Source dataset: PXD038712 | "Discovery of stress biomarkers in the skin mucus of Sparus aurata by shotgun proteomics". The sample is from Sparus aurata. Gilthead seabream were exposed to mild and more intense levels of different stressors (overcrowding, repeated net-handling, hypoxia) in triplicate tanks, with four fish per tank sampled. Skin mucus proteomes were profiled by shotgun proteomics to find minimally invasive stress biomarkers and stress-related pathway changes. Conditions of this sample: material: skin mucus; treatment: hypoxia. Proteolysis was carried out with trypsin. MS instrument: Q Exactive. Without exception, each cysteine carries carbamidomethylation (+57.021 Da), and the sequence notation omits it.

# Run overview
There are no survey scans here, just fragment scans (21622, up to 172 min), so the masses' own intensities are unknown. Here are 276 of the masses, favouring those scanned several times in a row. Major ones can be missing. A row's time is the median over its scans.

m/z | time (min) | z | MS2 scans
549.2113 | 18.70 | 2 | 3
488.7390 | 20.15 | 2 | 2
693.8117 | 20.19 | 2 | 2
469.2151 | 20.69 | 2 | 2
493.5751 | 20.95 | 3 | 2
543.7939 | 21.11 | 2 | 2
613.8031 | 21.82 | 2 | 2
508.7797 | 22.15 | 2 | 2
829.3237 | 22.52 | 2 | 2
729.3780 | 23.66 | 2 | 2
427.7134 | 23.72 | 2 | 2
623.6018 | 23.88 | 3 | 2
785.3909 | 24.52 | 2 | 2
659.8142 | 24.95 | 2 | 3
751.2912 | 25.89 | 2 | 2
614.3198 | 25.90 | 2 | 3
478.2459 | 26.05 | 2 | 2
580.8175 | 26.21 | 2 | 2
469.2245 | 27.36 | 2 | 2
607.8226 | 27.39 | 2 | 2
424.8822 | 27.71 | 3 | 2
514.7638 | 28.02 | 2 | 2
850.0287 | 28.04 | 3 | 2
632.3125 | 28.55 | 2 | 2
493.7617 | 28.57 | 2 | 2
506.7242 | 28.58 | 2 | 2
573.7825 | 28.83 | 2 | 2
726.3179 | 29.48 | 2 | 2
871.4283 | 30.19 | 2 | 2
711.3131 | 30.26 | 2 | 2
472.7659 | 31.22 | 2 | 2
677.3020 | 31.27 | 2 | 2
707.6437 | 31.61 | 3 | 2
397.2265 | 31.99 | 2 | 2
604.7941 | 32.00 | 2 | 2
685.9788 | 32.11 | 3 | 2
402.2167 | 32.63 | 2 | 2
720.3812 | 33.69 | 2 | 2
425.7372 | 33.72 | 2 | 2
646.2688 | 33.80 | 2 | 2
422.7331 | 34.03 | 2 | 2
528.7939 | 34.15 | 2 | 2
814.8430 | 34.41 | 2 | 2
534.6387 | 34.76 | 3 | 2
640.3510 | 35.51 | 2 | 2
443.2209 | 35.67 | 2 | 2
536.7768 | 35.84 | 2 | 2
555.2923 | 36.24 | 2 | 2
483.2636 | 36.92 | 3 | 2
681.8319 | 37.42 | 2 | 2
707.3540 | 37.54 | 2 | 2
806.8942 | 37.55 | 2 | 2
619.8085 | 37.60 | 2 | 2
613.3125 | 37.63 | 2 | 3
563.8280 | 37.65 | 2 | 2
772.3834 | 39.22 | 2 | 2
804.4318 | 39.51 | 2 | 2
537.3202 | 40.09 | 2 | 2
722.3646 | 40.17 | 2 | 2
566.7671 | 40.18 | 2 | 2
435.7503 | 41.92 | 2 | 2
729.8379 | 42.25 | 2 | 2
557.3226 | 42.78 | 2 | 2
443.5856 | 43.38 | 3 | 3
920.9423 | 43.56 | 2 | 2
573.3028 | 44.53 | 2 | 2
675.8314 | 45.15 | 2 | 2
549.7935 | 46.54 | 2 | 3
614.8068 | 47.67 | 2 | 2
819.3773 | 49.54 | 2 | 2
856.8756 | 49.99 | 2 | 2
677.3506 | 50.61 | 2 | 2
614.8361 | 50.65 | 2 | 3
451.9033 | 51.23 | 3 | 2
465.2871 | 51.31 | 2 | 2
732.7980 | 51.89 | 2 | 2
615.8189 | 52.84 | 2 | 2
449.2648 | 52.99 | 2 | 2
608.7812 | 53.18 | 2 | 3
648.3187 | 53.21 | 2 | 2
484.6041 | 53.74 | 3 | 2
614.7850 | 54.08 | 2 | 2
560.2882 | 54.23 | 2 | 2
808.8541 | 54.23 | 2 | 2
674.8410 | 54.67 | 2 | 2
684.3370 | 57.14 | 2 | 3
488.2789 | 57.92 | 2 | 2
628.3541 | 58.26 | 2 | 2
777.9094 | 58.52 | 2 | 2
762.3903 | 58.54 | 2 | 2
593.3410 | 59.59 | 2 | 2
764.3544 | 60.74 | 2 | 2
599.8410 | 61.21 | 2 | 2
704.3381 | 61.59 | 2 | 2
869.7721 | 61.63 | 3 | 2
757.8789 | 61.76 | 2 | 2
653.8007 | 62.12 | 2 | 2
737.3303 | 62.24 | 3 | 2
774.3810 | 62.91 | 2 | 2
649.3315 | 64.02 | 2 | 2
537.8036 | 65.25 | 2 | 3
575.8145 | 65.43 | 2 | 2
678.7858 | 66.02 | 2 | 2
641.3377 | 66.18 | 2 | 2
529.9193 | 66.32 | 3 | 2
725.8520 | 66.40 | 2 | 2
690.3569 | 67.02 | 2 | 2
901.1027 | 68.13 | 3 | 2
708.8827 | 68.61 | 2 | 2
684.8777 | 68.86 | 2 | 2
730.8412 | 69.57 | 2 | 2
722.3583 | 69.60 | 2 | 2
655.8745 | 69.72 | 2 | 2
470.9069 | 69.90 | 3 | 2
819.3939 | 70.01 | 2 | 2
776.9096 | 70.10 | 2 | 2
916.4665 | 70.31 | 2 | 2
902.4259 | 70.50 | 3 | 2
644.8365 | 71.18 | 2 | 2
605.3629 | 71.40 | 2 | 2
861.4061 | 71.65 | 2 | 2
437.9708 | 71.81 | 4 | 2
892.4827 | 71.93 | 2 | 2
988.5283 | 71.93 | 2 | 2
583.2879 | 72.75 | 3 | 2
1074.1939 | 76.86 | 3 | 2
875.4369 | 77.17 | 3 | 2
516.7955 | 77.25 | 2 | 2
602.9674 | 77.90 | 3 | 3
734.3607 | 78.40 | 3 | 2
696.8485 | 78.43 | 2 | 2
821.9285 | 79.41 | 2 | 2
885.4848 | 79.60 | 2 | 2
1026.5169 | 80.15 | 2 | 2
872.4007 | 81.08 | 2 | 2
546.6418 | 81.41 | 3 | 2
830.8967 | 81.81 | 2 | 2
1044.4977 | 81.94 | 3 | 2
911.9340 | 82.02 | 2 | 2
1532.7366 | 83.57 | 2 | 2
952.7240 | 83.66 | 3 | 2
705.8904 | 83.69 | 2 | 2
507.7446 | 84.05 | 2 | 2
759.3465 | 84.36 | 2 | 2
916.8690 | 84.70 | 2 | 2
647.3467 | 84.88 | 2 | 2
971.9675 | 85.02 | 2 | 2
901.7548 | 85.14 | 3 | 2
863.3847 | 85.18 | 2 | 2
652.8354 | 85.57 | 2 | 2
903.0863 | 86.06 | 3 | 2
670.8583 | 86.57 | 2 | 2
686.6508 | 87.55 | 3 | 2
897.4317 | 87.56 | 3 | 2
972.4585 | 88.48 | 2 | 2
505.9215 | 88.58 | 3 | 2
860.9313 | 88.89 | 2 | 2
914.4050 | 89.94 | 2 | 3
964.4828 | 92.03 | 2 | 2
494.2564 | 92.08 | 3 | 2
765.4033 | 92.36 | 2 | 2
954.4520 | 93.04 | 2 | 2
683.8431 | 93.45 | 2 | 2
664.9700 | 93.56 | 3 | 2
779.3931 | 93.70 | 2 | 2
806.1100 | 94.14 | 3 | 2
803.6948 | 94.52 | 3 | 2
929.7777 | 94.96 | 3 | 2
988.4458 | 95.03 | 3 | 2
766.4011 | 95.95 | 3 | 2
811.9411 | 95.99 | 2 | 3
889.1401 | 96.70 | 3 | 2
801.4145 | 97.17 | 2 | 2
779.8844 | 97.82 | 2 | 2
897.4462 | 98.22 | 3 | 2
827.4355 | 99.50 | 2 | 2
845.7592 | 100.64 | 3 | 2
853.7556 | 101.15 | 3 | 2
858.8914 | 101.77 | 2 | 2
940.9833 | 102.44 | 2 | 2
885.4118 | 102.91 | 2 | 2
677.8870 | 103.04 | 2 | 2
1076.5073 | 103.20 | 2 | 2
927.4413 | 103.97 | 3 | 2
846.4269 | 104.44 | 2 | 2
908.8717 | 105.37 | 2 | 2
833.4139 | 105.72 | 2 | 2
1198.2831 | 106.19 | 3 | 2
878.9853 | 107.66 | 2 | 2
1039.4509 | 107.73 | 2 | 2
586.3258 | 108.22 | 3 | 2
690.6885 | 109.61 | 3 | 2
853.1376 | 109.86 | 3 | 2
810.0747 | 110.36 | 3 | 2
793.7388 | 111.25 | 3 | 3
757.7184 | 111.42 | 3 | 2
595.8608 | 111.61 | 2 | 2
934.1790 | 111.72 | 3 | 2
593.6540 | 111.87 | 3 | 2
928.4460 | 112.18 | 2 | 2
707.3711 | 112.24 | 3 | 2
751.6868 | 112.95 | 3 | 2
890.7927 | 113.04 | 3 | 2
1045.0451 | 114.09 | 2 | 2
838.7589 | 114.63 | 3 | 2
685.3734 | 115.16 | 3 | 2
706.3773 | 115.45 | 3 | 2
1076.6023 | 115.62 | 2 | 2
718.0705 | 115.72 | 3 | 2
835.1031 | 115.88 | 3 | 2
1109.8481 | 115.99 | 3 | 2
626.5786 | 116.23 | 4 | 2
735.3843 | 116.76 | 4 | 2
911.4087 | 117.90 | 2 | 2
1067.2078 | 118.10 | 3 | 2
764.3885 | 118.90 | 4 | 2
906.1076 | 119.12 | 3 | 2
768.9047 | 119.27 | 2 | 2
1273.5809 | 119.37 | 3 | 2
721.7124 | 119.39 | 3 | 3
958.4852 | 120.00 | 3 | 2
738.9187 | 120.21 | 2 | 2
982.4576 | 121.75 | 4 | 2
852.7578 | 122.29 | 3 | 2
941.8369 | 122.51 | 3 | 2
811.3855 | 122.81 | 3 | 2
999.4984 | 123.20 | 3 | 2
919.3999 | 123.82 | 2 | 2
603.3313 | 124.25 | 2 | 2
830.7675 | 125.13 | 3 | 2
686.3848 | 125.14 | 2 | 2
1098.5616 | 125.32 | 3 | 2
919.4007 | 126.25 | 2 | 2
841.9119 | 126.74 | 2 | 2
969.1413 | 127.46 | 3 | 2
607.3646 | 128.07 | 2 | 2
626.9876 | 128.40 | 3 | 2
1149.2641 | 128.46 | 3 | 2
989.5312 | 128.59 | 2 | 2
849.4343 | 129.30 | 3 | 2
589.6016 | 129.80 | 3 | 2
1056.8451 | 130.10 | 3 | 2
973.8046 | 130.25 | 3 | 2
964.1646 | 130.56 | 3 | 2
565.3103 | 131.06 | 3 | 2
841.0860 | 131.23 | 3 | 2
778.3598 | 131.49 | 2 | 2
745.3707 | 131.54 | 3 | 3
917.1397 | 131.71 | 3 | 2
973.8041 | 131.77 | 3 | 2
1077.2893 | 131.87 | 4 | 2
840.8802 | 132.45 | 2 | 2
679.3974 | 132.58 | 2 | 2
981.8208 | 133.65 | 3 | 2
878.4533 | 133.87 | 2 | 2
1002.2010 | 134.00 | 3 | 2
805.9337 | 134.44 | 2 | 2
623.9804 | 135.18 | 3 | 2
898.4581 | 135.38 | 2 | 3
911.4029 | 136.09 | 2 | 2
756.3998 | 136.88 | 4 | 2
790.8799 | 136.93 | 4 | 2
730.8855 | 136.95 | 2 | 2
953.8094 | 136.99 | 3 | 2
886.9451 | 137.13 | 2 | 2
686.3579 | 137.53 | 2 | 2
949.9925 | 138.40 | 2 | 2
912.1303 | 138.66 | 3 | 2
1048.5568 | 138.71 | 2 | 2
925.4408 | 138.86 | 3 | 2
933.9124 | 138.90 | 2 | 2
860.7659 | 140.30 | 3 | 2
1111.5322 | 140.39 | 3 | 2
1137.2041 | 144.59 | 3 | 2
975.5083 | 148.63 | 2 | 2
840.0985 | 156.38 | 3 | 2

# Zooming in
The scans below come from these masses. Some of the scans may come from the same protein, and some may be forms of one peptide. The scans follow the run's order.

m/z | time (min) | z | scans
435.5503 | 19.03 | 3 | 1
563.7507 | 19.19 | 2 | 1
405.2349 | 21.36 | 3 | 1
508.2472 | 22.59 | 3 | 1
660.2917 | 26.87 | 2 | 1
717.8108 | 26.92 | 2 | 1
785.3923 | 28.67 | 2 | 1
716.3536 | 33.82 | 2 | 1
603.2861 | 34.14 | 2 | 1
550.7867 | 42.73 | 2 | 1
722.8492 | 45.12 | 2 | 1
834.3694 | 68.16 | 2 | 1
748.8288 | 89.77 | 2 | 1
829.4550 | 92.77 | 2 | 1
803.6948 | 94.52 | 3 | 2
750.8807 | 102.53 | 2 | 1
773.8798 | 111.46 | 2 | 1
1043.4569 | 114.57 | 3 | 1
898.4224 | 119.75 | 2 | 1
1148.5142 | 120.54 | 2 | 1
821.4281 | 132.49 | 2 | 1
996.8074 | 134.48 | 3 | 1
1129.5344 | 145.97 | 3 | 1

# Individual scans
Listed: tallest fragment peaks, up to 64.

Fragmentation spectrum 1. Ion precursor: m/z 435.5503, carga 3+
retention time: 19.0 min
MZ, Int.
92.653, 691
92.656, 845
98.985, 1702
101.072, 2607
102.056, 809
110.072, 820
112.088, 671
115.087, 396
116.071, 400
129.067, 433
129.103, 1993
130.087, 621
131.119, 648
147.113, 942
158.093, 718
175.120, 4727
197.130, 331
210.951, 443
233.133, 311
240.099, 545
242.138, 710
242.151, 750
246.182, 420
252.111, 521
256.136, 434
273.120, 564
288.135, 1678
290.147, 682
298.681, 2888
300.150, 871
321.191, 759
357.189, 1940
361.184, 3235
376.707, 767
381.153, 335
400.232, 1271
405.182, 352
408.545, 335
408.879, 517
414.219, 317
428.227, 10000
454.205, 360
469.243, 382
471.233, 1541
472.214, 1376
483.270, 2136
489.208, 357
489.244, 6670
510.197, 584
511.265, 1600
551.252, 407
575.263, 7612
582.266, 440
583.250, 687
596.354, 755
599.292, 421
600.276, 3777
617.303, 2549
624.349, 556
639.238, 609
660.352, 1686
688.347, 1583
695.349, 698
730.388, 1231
Interpretation: RAEAM[Oxidation]LQQADR, confident
Marked peaks: 101.072 -> immonium Q, 102.056 -> immonium E, 112.088 -> immonium R-NH3, 158.093 -> y1-NH3, 175.120 -> y1, 242.151 -> int(LQ), 273.120 -> y2-NH3, 288.135 -> b5 2+, 290.147 -> y2, 300.150 -> y5-H2O 2+, 357.189 -> b3, 361.184 -> y3, 400.232 -> a4, 414.219 -> precursor-CH4SO 3+, 428.227 -> b4, 471.233 -> y4-H2O, 472.214 -> y4-NH3, 489.244 -> y4, 511.265 -> b5-CH4SO, 575.263 -> b5, 599.292 -> y5-H2O, 600.276 -> y5-NH3, 617.303 -> y5, 624.349 -> b6-CH4SO, 660.352 -> a6, 688.347 -> b6, 730.388 -> y6

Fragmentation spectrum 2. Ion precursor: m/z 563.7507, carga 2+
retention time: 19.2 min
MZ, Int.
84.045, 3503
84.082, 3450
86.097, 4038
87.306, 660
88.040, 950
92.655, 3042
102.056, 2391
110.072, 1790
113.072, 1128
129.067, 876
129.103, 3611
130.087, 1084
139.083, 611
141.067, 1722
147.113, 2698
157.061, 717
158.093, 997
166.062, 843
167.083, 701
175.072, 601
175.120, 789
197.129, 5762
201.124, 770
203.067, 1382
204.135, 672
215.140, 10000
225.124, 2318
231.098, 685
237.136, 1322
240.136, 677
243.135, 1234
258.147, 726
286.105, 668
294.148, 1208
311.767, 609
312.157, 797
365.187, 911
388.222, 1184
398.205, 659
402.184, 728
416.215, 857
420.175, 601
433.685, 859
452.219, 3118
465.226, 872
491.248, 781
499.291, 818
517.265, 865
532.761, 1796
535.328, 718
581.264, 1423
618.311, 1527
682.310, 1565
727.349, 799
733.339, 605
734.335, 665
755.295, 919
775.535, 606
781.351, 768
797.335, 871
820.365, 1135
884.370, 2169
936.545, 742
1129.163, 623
Interpretation: ELSDTESAM[Oxidation]K, confident
Marked peaks: 84.045 -> immonium E-H2O, 84.082 -> immonium K-NH3, 86.097 -> immonium L/I, 88.040 -> immonium D, 102.056 -> a1, 129.103 -> y1-H2O, 130.087 -> y1-NH3, 147.113 -> y1, 215.140 -> a2, 225.124 -> b2-H2O, 243.135 -> b2, 294.148 -> y2, 312.157 -> b3-H2O, 365.187 -> y3, 388.222 -> y4-CH4SO, 433.685 -> y8-H2O 2+, 452.219 -> y4, 517.265 -> y5-CH4SO, 581.264 -> y5, 618.311 -> y6-CH4SO, 682.310 -> y6, 733.339 -> y7-CH4SO, 797.335 -> y7, 884.370 -> y8

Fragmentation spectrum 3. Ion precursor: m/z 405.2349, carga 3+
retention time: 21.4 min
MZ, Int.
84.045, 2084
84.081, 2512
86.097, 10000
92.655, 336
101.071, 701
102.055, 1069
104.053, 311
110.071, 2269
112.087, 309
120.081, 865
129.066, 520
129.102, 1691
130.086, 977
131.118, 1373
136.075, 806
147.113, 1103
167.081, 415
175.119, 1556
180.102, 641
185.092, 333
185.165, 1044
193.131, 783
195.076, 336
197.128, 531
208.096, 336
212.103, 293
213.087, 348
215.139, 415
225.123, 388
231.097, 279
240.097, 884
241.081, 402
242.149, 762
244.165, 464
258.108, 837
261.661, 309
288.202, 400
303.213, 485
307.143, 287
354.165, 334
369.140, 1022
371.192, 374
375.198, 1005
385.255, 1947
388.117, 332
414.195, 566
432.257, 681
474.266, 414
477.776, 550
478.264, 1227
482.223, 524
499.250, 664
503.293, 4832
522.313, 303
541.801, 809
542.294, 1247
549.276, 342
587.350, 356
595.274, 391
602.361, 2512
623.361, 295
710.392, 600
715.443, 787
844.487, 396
Interpretation: LQQELVAERK, confident
Marked peaks: 84.045 -> immonium E-H2O, 84.081 -> immonium K-NH3, 86.097 -> immonium L/I, 101.071 -> immonium Q, 102.055 -> immonium E, 112.087 -> immonium R-NH3, 129.102 -> y1-H2O, 130.086 -> y1-NH3, 147.113 -> y1, 225.123 -> b2-NH3, 240.097 -> int(QE-H2O), 242.149 -> b2, 258.108 -> int(QE), 303.213 -> y2, 371.192 -> int(QEL), 432.257 -> y3, 477.776 -> y8-H2O 2+, 478.264 -> y8-NH3 2+, 482.223 -> b4-NH3, 499.250 -> b4, 503.293 -> y4, 541.801 -> y9-H2O 2+, 542.294 -> y9-NH3 2+, 602.361 -> y5, 715.443 -> y6, 844.487 -> y7

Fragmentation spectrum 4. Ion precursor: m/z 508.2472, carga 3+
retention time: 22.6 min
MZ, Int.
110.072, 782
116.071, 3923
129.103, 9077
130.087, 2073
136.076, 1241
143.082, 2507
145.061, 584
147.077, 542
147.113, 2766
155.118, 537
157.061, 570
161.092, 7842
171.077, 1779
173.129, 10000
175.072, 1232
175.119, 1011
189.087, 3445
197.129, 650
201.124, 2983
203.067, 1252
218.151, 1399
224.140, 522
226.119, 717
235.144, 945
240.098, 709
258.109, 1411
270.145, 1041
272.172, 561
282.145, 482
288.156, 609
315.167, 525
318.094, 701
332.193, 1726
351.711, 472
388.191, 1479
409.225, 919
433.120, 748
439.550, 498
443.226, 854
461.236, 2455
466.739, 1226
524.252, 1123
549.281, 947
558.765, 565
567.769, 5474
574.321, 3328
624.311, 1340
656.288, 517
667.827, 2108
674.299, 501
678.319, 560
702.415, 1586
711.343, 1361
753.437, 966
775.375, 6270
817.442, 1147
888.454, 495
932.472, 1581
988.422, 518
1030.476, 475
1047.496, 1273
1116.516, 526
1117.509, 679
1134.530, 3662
Interpretation: TSSLSDDDKLENAK, confident
Marked peaks: 129.103 -> y1-H2O, 130.087 -> y1-NH3, 147.077 -> int(SS-CO), 147.113 -> y1, 157.061 -> int(SS-H2O), 161.092 -> a2, 171.077 -> b2-H2O, 175.072 -> int(SS), 189.087 -> b2, 201.124 -> y2-NH3, 203.067 -> int(SD), 218.151 -> y2, 258.109 -> b3-H2O, 270.145 -> int(SSL-H2O), 288.156 -> int(SSL), 315.167 -> y3-NH3, 318.094 -> int(SDD), 332.193 -> y3, 351.711 -> y6 2+, 409.225 -> y7 2+, 433.120 -> int(SDDD), 443.226 -> y4-H2O, 461.236 -> y4, 466.739 -> y8 2+, 524.252 -> y9 2+, 558.765 -> y10-H2O 2+, 567.769 -> y10 2+, 574.321 -> y5, 624.311 -> y11 2+, 667.827 -> y12 2+, 702.415 -> y6, 711.343 -> y13 2+, 817.442 -> y7, 932.472 -> y8, 1030.476 -> y9-NH3, 1047.496 -> y9, 1116.516 -> y10-H2O, 1117.509 -> y10-NH3, 1134.530 -> y10

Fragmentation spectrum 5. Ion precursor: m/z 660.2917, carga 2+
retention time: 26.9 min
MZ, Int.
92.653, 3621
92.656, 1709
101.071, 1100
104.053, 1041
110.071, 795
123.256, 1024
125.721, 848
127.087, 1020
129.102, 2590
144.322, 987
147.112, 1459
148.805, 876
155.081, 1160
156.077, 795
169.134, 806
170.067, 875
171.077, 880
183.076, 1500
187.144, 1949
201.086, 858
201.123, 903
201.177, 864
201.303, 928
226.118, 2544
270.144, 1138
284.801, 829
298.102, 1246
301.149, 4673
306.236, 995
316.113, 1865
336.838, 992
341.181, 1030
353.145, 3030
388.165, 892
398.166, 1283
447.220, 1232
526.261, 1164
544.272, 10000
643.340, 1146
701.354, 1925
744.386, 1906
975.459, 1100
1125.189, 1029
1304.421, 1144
Interpretation: EADMETVPQGDK, confident
Marked peaks: 101.071 -> immonium Q, 104.053 -> immonium M, 129.102 -> y1-H2O, 147.112 -> y1, 183.076 -> b2-H2O, 201.086 -> b2, 201.123 -> int(TV), 226.118 -> int(PQ), 298.102 -> b3-H2O, 301.149 -> y3-H2O, 316.113 -> b3, 398.166 -> int(PQGD), 447.220 -> y4, 526.261 -> y5-H2O, 544.272 -> y5, 643.340 -> y6, 744.386 -> y7

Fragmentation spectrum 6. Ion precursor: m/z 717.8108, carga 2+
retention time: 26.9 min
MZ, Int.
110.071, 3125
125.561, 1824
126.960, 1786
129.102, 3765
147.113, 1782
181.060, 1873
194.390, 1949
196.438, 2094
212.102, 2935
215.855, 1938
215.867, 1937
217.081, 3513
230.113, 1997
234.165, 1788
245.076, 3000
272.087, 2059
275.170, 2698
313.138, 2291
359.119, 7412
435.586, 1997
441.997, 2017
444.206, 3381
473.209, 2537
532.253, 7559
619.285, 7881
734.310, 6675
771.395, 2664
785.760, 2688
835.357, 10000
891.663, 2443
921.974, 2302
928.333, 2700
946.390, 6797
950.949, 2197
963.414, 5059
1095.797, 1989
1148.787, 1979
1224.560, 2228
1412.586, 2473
Interpretation: DEGGLQTDSPCGAK, confident
Marked peaks: 129.102 -> y1-H2O, 147.113 -> y1, 212.102 -> int(QT-H2O), 217.081 -> a2, 230.113 -> int(QT), 245.076 -> b2, 275.170 -> y3, 359.119 -> b4, 473.209 -> y9-H2O 2+, 532.253 -> y5, 619.285 -> y6, 734.310 -> y7, 835.357 -> y8, 946.390 -> y9-NH3, 963.414 -> y9

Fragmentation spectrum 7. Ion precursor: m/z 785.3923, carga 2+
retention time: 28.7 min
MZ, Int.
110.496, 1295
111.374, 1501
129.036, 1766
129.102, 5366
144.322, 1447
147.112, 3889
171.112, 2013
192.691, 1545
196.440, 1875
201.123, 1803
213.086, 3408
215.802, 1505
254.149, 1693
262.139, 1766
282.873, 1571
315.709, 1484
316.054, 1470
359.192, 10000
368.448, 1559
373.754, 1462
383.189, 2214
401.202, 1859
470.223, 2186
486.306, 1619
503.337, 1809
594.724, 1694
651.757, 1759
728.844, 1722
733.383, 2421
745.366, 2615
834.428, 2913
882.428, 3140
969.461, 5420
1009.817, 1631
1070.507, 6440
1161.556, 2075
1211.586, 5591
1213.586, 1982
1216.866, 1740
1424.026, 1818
Interpretation: LGETVTSHGSIEPDK, confident
Marked peaks: 129.102 -> y1-H2O, 147.112 -> y1, 171.112 -> b2, 201.123 -> int(TV), 213.086 -> int(PD), 262.139 -> y2, 359.192 -> y3, 383.189 -> b4-H2O, 401.202 -> b4, 470.223 -> y4-H2O, 728.844 -> y14 2+, 745.366 -> y7, 882.428 -> b9, 969.461 -> b10, 1070.507 -> y10, 1211.586 -> b12

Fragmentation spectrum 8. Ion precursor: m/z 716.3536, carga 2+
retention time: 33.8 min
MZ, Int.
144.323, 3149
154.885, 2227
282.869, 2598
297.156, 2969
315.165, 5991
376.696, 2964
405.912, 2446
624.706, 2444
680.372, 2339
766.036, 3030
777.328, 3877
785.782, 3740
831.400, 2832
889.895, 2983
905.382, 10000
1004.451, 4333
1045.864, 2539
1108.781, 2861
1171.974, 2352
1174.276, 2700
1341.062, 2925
Interpretation: LSNLVQQQACDR, fairly confident
Marked peaks: 297.156 -> b3-H2O, 315.165 -> b3, 777.328 -> y6, 905.382 -> y7, 1004.451 -> y8

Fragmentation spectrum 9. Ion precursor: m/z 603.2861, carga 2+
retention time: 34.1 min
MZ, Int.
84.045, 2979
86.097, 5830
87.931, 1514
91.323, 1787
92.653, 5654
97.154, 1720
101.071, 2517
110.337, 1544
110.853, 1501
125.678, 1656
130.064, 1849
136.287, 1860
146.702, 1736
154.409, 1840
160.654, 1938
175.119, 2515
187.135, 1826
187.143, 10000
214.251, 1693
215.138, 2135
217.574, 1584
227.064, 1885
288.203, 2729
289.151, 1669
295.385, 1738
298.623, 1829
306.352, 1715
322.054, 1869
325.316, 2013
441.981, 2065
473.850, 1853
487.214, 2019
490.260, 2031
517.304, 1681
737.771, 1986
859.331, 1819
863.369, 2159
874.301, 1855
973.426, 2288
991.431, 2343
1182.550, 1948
Interpretation: TIQDEESDLR, confident
Marked peaks: 84.045 -> immonium E-H2O, 86.097 -> immonium L/I, 101.071 -> immonium Q, 175.119 -> y1, 187.143 -> a2, 215.138 -> b2, 288.203 -> y2, 487.214 -> y8-H2O 2+, 490.260 -> y4, 863.369 -> y7, 973.426 -> y8-H2O, 991.431 -> y8

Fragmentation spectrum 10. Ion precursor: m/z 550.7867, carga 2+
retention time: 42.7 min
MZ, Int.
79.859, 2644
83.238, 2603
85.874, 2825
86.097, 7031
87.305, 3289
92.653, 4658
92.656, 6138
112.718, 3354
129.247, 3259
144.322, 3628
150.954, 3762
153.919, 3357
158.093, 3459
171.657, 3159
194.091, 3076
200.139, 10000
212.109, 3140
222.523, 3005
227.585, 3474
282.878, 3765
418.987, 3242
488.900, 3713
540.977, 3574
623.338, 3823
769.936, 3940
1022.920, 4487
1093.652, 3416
Interpretation: not identified

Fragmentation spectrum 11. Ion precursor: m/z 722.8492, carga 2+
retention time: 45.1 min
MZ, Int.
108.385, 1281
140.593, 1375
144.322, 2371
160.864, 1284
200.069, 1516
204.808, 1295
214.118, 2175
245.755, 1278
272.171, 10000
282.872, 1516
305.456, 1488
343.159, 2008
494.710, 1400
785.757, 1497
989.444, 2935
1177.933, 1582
Interpretation: VNEISAEVDTDPR, fairly confident
Marked peaks: 214.118 -> b2, 272.171 -> y2, 343.159 -> b3, 989.444 -> y9

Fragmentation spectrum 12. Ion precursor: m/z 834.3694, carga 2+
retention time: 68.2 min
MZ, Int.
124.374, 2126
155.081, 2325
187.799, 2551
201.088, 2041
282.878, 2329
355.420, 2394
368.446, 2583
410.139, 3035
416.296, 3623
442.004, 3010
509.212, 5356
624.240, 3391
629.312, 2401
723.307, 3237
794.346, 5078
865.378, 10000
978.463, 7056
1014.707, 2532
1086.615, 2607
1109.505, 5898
Interpretation: ATQEEMLAAVDSCSR, confident
Marked peaks: 155.081 -> b2-H2O, 509.212 -> y4, 624.240 -> y5, 723.307 -> y6, 794.346 -> y7, 865.378 -> y8, 978.463 -> y9, 1109.505 -> y10

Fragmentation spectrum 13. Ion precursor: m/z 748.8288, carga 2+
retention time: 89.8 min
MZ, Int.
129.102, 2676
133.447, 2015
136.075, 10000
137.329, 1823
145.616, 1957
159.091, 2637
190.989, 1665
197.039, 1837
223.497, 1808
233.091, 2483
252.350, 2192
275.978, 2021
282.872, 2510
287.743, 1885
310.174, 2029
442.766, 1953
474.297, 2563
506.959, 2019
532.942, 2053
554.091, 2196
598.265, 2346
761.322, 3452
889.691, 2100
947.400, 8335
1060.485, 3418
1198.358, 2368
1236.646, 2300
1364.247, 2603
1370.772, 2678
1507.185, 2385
Interpretation: EGYSIWYCQYK, confident
Marked peaks: 129.102 -> y1-H2O, 136.075 -> immonium Y, 159.091 -> immonium W, 310.174 -> y2, 598.265 -> y4, 761.322 -> y5, 947.400 -> y6, 1060.485 -> y7

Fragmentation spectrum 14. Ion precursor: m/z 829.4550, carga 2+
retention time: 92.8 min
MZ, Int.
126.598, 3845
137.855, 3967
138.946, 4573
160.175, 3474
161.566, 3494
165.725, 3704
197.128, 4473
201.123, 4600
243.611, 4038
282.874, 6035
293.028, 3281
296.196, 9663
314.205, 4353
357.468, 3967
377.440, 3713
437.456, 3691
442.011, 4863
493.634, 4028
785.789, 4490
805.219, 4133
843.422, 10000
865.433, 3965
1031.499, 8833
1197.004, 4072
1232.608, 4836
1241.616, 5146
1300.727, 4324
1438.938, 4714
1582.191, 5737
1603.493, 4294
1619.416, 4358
Interpretation: VTLLSLSTPENNEIK, fairly confident
Marked peaks: 201.123 -> b2, 296.196 -> b3-H2O, 314.205 -> b3, 843.422 -> y7, 1031.499 -> y9

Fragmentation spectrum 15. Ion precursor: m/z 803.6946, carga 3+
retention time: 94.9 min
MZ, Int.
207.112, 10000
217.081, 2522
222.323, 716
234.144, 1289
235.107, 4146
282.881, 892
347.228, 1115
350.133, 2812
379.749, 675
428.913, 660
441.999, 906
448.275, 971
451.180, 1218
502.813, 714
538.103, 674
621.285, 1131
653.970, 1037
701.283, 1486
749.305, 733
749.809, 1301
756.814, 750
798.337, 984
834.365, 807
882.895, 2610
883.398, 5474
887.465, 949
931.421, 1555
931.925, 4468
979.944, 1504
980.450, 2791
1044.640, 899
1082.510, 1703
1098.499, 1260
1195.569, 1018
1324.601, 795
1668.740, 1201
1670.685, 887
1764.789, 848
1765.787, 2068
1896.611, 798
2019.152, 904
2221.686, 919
Interpretation: SFDTPPPPMDEGHDFYQTISK, confident
Marked peaks: 207.112 -> a2, 217.081 -> int(DT), 234.144 -> y2, 235.107 -> b2, 347.228 -> y3, 350.133 -> b3, 448.275 -> y4, 451.180 -> b4, 834.365 -> y14 2+, 882.895 -> y15 2+, 883.398 -> y15 2+ isotope, 931.421 -> y16 2+, 979.944 -> y17 2+, 980.450 -> y17 2+ isotope, 1195.569 -> y10, 1324.601 -> y11, 1670.685 -> b15, 1764.789 -> y15

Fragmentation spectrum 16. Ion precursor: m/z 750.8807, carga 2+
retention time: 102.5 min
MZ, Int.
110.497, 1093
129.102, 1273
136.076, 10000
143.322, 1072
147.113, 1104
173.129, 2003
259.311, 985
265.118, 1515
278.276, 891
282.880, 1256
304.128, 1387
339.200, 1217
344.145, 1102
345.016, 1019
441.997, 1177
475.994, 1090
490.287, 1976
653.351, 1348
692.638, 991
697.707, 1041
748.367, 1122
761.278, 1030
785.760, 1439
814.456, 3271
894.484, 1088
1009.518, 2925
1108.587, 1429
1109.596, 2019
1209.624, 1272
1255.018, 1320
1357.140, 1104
Interpretation: AGYTVDQLYELTK, confident
Marked peaks: 129.102 -> y1-H2O, 136.076 -> immonium Y, 147.113 -> y1, 265.118 -> int(YT), 490.287 -> y4, 653.351 -> y5, 894.484 -> y7, 1009.518 -> y8, 1108.587 -> y9, 1209.624 -> y10

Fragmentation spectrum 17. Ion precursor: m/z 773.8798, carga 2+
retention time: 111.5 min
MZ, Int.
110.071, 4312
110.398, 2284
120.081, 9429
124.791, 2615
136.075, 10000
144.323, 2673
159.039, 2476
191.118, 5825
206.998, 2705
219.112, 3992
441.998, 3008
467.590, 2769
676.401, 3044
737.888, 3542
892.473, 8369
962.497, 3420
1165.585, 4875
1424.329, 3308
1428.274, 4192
Interpretation: AFYSWSETSILSR, fairly confident
Marked peaks: 120.081 -> immonium F, 136.075 -> immonium Y, 191.118 -> a2, 219.112 -> b2, 676.401 -> y6, 892.473 -> y8, 1165.585 -> y10

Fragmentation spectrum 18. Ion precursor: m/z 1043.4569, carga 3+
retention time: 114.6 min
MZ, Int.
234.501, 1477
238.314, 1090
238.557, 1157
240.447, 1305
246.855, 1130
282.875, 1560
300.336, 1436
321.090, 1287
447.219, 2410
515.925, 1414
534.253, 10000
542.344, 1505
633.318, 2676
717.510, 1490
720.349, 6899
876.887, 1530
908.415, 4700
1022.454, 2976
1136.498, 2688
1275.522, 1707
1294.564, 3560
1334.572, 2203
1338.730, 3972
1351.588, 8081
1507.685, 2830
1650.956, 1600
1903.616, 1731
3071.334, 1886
Interpretation: VSYASDGLDGMAGSFYGVGGTNNGMSVSGNEK, fairly confident
Marked peaks: 447.219 -> y4, 534.253 -> y5, 633.318 -> y6, 720.349 -> y7, 1022.454 -> y10, 1136.498 -> y11, 1294.564 -> y13, 1334.572 -> y14-NH3, 1351.588 -> y14, 1507.685 -> y16

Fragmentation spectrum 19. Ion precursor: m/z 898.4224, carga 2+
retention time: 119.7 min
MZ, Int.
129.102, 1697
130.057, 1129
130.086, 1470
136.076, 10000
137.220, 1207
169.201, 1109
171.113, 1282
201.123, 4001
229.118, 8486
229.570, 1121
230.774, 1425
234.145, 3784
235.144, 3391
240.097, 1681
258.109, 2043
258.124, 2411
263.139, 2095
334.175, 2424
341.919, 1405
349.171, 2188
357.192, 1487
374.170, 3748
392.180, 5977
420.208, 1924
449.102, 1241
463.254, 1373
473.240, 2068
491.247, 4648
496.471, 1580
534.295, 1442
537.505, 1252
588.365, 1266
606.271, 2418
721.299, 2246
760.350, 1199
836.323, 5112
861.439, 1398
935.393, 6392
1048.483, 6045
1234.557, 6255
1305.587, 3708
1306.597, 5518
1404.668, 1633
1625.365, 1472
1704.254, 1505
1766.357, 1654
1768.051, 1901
Interpretation: EVYVAWLVDDDAADSK, confident
Marked peaks: 129.102 -> y1-H2O, 130.086 -> y1-NH3, 136.076 -> immonium Y, 171.113 -> int(VA), 201.123 -> a2, 229.118 -> b2, 234.145 -> y2, 235.144 -> int(VY-CO), 258.109 -> int(DAA), 258.124 -> int(AW), 263.139 -> int(VY), 334.175 -> int(YVA), 349.171 -> y3, 357.192 -> int(VAW), 374.170 -> b3-H2O, 392.180 -> b3, 420.208 -> y4, 463.254 -> a4, 473.240 -> b4-H2O, 491.247 -> b4, 606.271 -> y6, 721.299 -> y7, 836.323 -> y8, 935.393 -> y9, 1048.483 -> y10, 1234.557 -> y11, 1305.587 -> b11, 1306.597 -> b11 isotope, 1404.668 -> y13

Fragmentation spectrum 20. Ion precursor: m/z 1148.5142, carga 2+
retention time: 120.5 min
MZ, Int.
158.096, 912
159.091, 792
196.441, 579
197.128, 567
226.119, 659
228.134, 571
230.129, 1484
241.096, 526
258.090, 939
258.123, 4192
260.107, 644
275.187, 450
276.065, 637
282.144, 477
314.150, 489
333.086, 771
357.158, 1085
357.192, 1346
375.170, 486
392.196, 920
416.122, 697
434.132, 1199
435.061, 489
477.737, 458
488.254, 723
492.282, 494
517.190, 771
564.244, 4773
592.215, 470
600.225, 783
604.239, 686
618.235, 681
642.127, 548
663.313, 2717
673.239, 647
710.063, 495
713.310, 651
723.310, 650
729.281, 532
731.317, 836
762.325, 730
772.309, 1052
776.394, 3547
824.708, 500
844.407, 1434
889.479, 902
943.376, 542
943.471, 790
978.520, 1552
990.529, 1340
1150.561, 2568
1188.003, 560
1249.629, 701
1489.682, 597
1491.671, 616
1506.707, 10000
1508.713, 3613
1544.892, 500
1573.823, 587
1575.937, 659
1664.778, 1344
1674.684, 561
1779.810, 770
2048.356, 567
Interpretation: WAVCDGTPCVCTILVGDNMK, confident
Marked peaks: 159.091 -> immonium W, 230.129 -> a2, 258.090 -> int(PC), 258.123 -> b2, 260.107 -> int(VC), 276.065 -> int(CD), 333.086 -> int(CDG), 357.158 -> int(PCV), 357.192 -> b3, 375.170 -> y3-NH3, 392.196 -> y3, 434.132 -> int(CDGT), 488.254 -> int(CTIL), 517.190 -> int(PCVC), 564.244 -> y5, 618.235 -> int(PCVCT), 663.313 -> y6, 731.317 -> int(PCVCTI), 772.309 -> b7-H2O, 776.394 -> y7, 889.479 -> y8, 990.529 -> y9, 1150.561 -> y10, 1249.629 -> y11, 1489.682 -> y13-NH3, 1506.707 -> y13, 1664.778 -> y15, 1779.810 -> y16

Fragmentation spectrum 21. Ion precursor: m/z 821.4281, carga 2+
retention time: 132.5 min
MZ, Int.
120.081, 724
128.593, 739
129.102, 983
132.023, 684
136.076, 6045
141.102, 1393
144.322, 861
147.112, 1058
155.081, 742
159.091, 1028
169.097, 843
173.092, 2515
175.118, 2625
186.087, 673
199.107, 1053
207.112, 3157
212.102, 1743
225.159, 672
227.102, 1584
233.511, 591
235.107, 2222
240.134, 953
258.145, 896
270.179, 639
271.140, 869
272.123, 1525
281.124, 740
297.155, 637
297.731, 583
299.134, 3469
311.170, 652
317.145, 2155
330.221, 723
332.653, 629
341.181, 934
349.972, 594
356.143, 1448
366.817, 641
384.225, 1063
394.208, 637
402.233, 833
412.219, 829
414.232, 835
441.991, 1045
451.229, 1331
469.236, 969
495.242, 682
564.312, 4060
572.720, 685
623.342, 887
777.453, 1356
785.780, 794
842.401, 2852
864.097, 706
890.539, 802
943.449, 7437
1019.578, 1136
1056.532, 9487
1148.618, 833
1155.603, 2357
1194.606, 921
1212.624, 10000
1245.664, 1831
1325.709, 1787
Interpretation: ATGSIGVLTYDLFER, confident
Marked peaks: 120.081 -> immonium F, 136.076 -> immonium Y, 155.081 -> b2-H2O, 173.092 -> b2, 175.118 -> y1, 212.102 -> b3-H2O, 240.134 -> int(GSI-H2O), 258.145 -> int(GSI), 270.179 -> int(IGV), 299.134 -> b4-H2O, 317.145 -> b4, 412.219 -> b5-H2O, 451.229 -> y3, 469.236 -> b6-H2O, 564.312 -> y4, 842.401 -> y6, 943.449 -> y7, 1056.532 -> y8, 1155.603 -> y9, 1194.606 -> y10-H2O, 1212.624 -> y10, 1325.709 -> y11

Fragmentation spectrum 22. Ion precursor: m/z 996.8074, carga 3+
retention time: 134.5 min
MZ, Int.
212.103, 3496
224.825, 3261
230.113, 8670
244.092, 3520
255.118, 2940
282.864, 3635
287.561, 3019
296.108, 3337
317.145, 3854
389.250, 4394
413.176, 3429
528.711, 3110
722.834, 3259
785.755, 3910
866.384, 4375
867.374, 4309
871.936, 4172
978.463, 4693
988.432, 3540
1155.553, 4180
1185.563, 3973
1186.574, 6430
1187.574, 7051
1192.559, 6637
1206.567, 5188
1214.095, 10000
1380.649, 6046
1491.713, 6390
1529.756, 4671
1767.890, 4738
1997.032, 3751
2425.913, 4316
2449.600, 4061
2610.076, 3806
Interpretation: TQSNMPTSLEGLTHLADVDLSCNDLTR, fairly confident
Marked peaks: 212.103 -> b2-H2O, 230.113 -> b2, 317.145 -> b3, 389.250 -> y3, 413.176 -> b4-H2O, 978.463 -> y8, 1192.559 -> y10, 1214.095 -> y22 2+, 1491.713 -> y13

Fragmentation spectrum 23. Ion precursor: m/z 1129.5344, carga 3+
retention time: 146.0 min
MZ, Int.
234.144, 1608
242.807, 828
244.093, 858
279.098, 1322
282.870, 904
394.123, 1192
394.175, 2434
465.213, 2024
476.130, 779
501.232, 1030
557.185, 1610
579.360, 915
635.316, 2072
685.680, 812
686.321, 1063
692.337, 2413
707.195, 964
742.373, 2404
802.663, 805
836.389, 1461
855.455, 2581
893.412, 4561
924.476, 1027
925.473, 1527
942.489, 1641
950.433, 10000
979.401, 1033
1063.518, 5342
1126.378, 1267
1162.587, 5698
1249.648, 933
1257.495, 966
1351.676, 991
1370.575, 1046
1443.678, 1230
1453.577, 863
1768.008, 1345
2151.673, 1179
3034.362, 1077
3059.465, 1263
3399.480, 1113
Interpretation: DGSLQQLLSGENEAYDYDLIVIGGGSGGLACSK, fairly confident
Marked peaks: 234.144 -> y2, 244.093 -> int(EN), 279.098 -> int(YD), 394.123 -> int(DYD), 394.175 -> y3, 465.213 -> y4, 501.232 -> b5, 557.185 -> int(YDYD), 635.316 -> y6, 692.337 -> y7, 742.373 -> b7, 836.389 -> y9, 855.455 -> b8, 893.412 -> y10, 924.476 -> b9-H2O, 942.489 -> b9, 950.433 -> y11, 1063.518 -> y12, 1162.587 -> y13, 1443.678 -> y28 2+

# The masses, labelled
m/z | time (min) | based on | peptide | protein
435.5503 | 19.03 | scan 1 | RAEAM[Oxidation]LQQADR | PLS3
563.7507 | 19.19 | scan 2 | ELSDTESAM[Oxidation]K | CAD
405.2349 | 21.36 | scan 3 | LQQELVAERK | TPM1
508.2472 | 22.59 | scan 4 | TSSLSDDDKLENAK | PLS3
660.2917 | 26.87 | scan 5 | EADMETVPQGDK | ROCK1
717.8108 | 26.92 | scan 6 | DEGGLQTDSPCGAK | RNF31
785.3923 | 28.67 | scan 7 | LGETVTSHGSIEPDK | NMT1
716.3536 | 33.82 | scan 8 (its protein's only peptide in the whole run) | LSNLVQQQACDR | DOCK5 (rests on one peptide)
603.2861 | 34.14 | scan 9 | TIQDEESDLR | NAPA
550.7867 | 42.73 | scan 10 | not assigned | -
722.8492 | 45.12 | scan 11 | VNEISAEVDTDPR | CAD
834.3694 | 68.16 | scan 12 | ATQEEMLAAVDSCSR | ALDH6A1
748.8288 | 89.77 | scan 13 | EGYSIWYCQYK | EEF1G
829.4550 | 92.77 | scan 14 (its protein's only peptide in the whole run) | VTLLSLSTPENNEIK | ptprc (rests on one peptide)
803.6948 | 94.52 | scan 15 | SFDTPPPPMDEGHDFYQTISK | pgam1b
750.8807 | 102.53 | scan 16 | AGYTVDQLYELTK | CAD
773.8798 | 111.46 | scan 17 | AFYSWSETSILSR | ALDH6A1
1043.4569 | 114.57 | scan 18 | VSYASDGLDGMAGSFYGVGGTNNGMSVSGNEK | Keratin 97 (A0A671TRP5) (or a close relative)
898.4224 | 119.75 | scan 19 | EVYVAWLVDDDAADSK | Ig-like domain-containing protein (A0A671USN8)
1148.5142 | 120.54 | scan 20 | WAVCDGTPCVCTILVGDNMK | EPCAM
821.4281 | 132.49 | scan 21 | ATGSIGVLTYDLFER | apnl
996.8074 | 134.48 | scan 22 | TQSNMPTSLEGLTHLADVDLSCNDLTR | FLII
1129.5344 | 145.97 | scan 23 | DGSLQQLLSGENEAYDYDLIVIGGGSGGLACSK | TXNRD3

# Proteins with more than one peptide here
- Scans 1 and 4: 2 peptides of Plastin-3 (PLS3, A0A671X3K8). These scans cover residues 332-342 and 570-583 of its 627 residues.
- Scans 2, 11 and 16: 3 peptides of Multifunctional protein CAD (CAD, A0A671UB43). These scans cover residues 819-831, 1069-1078 and 2188-2200 of its 2224 residues.
- Scans 12 and 17: 2 peptides of Methylmalonate-semialdehyde/malonate-semialdehyde dehydrogenase [acylating], mitochondrial (ALDH6A1, A0A671YPH3). These scans cover residues 64-91 of its 525 residues.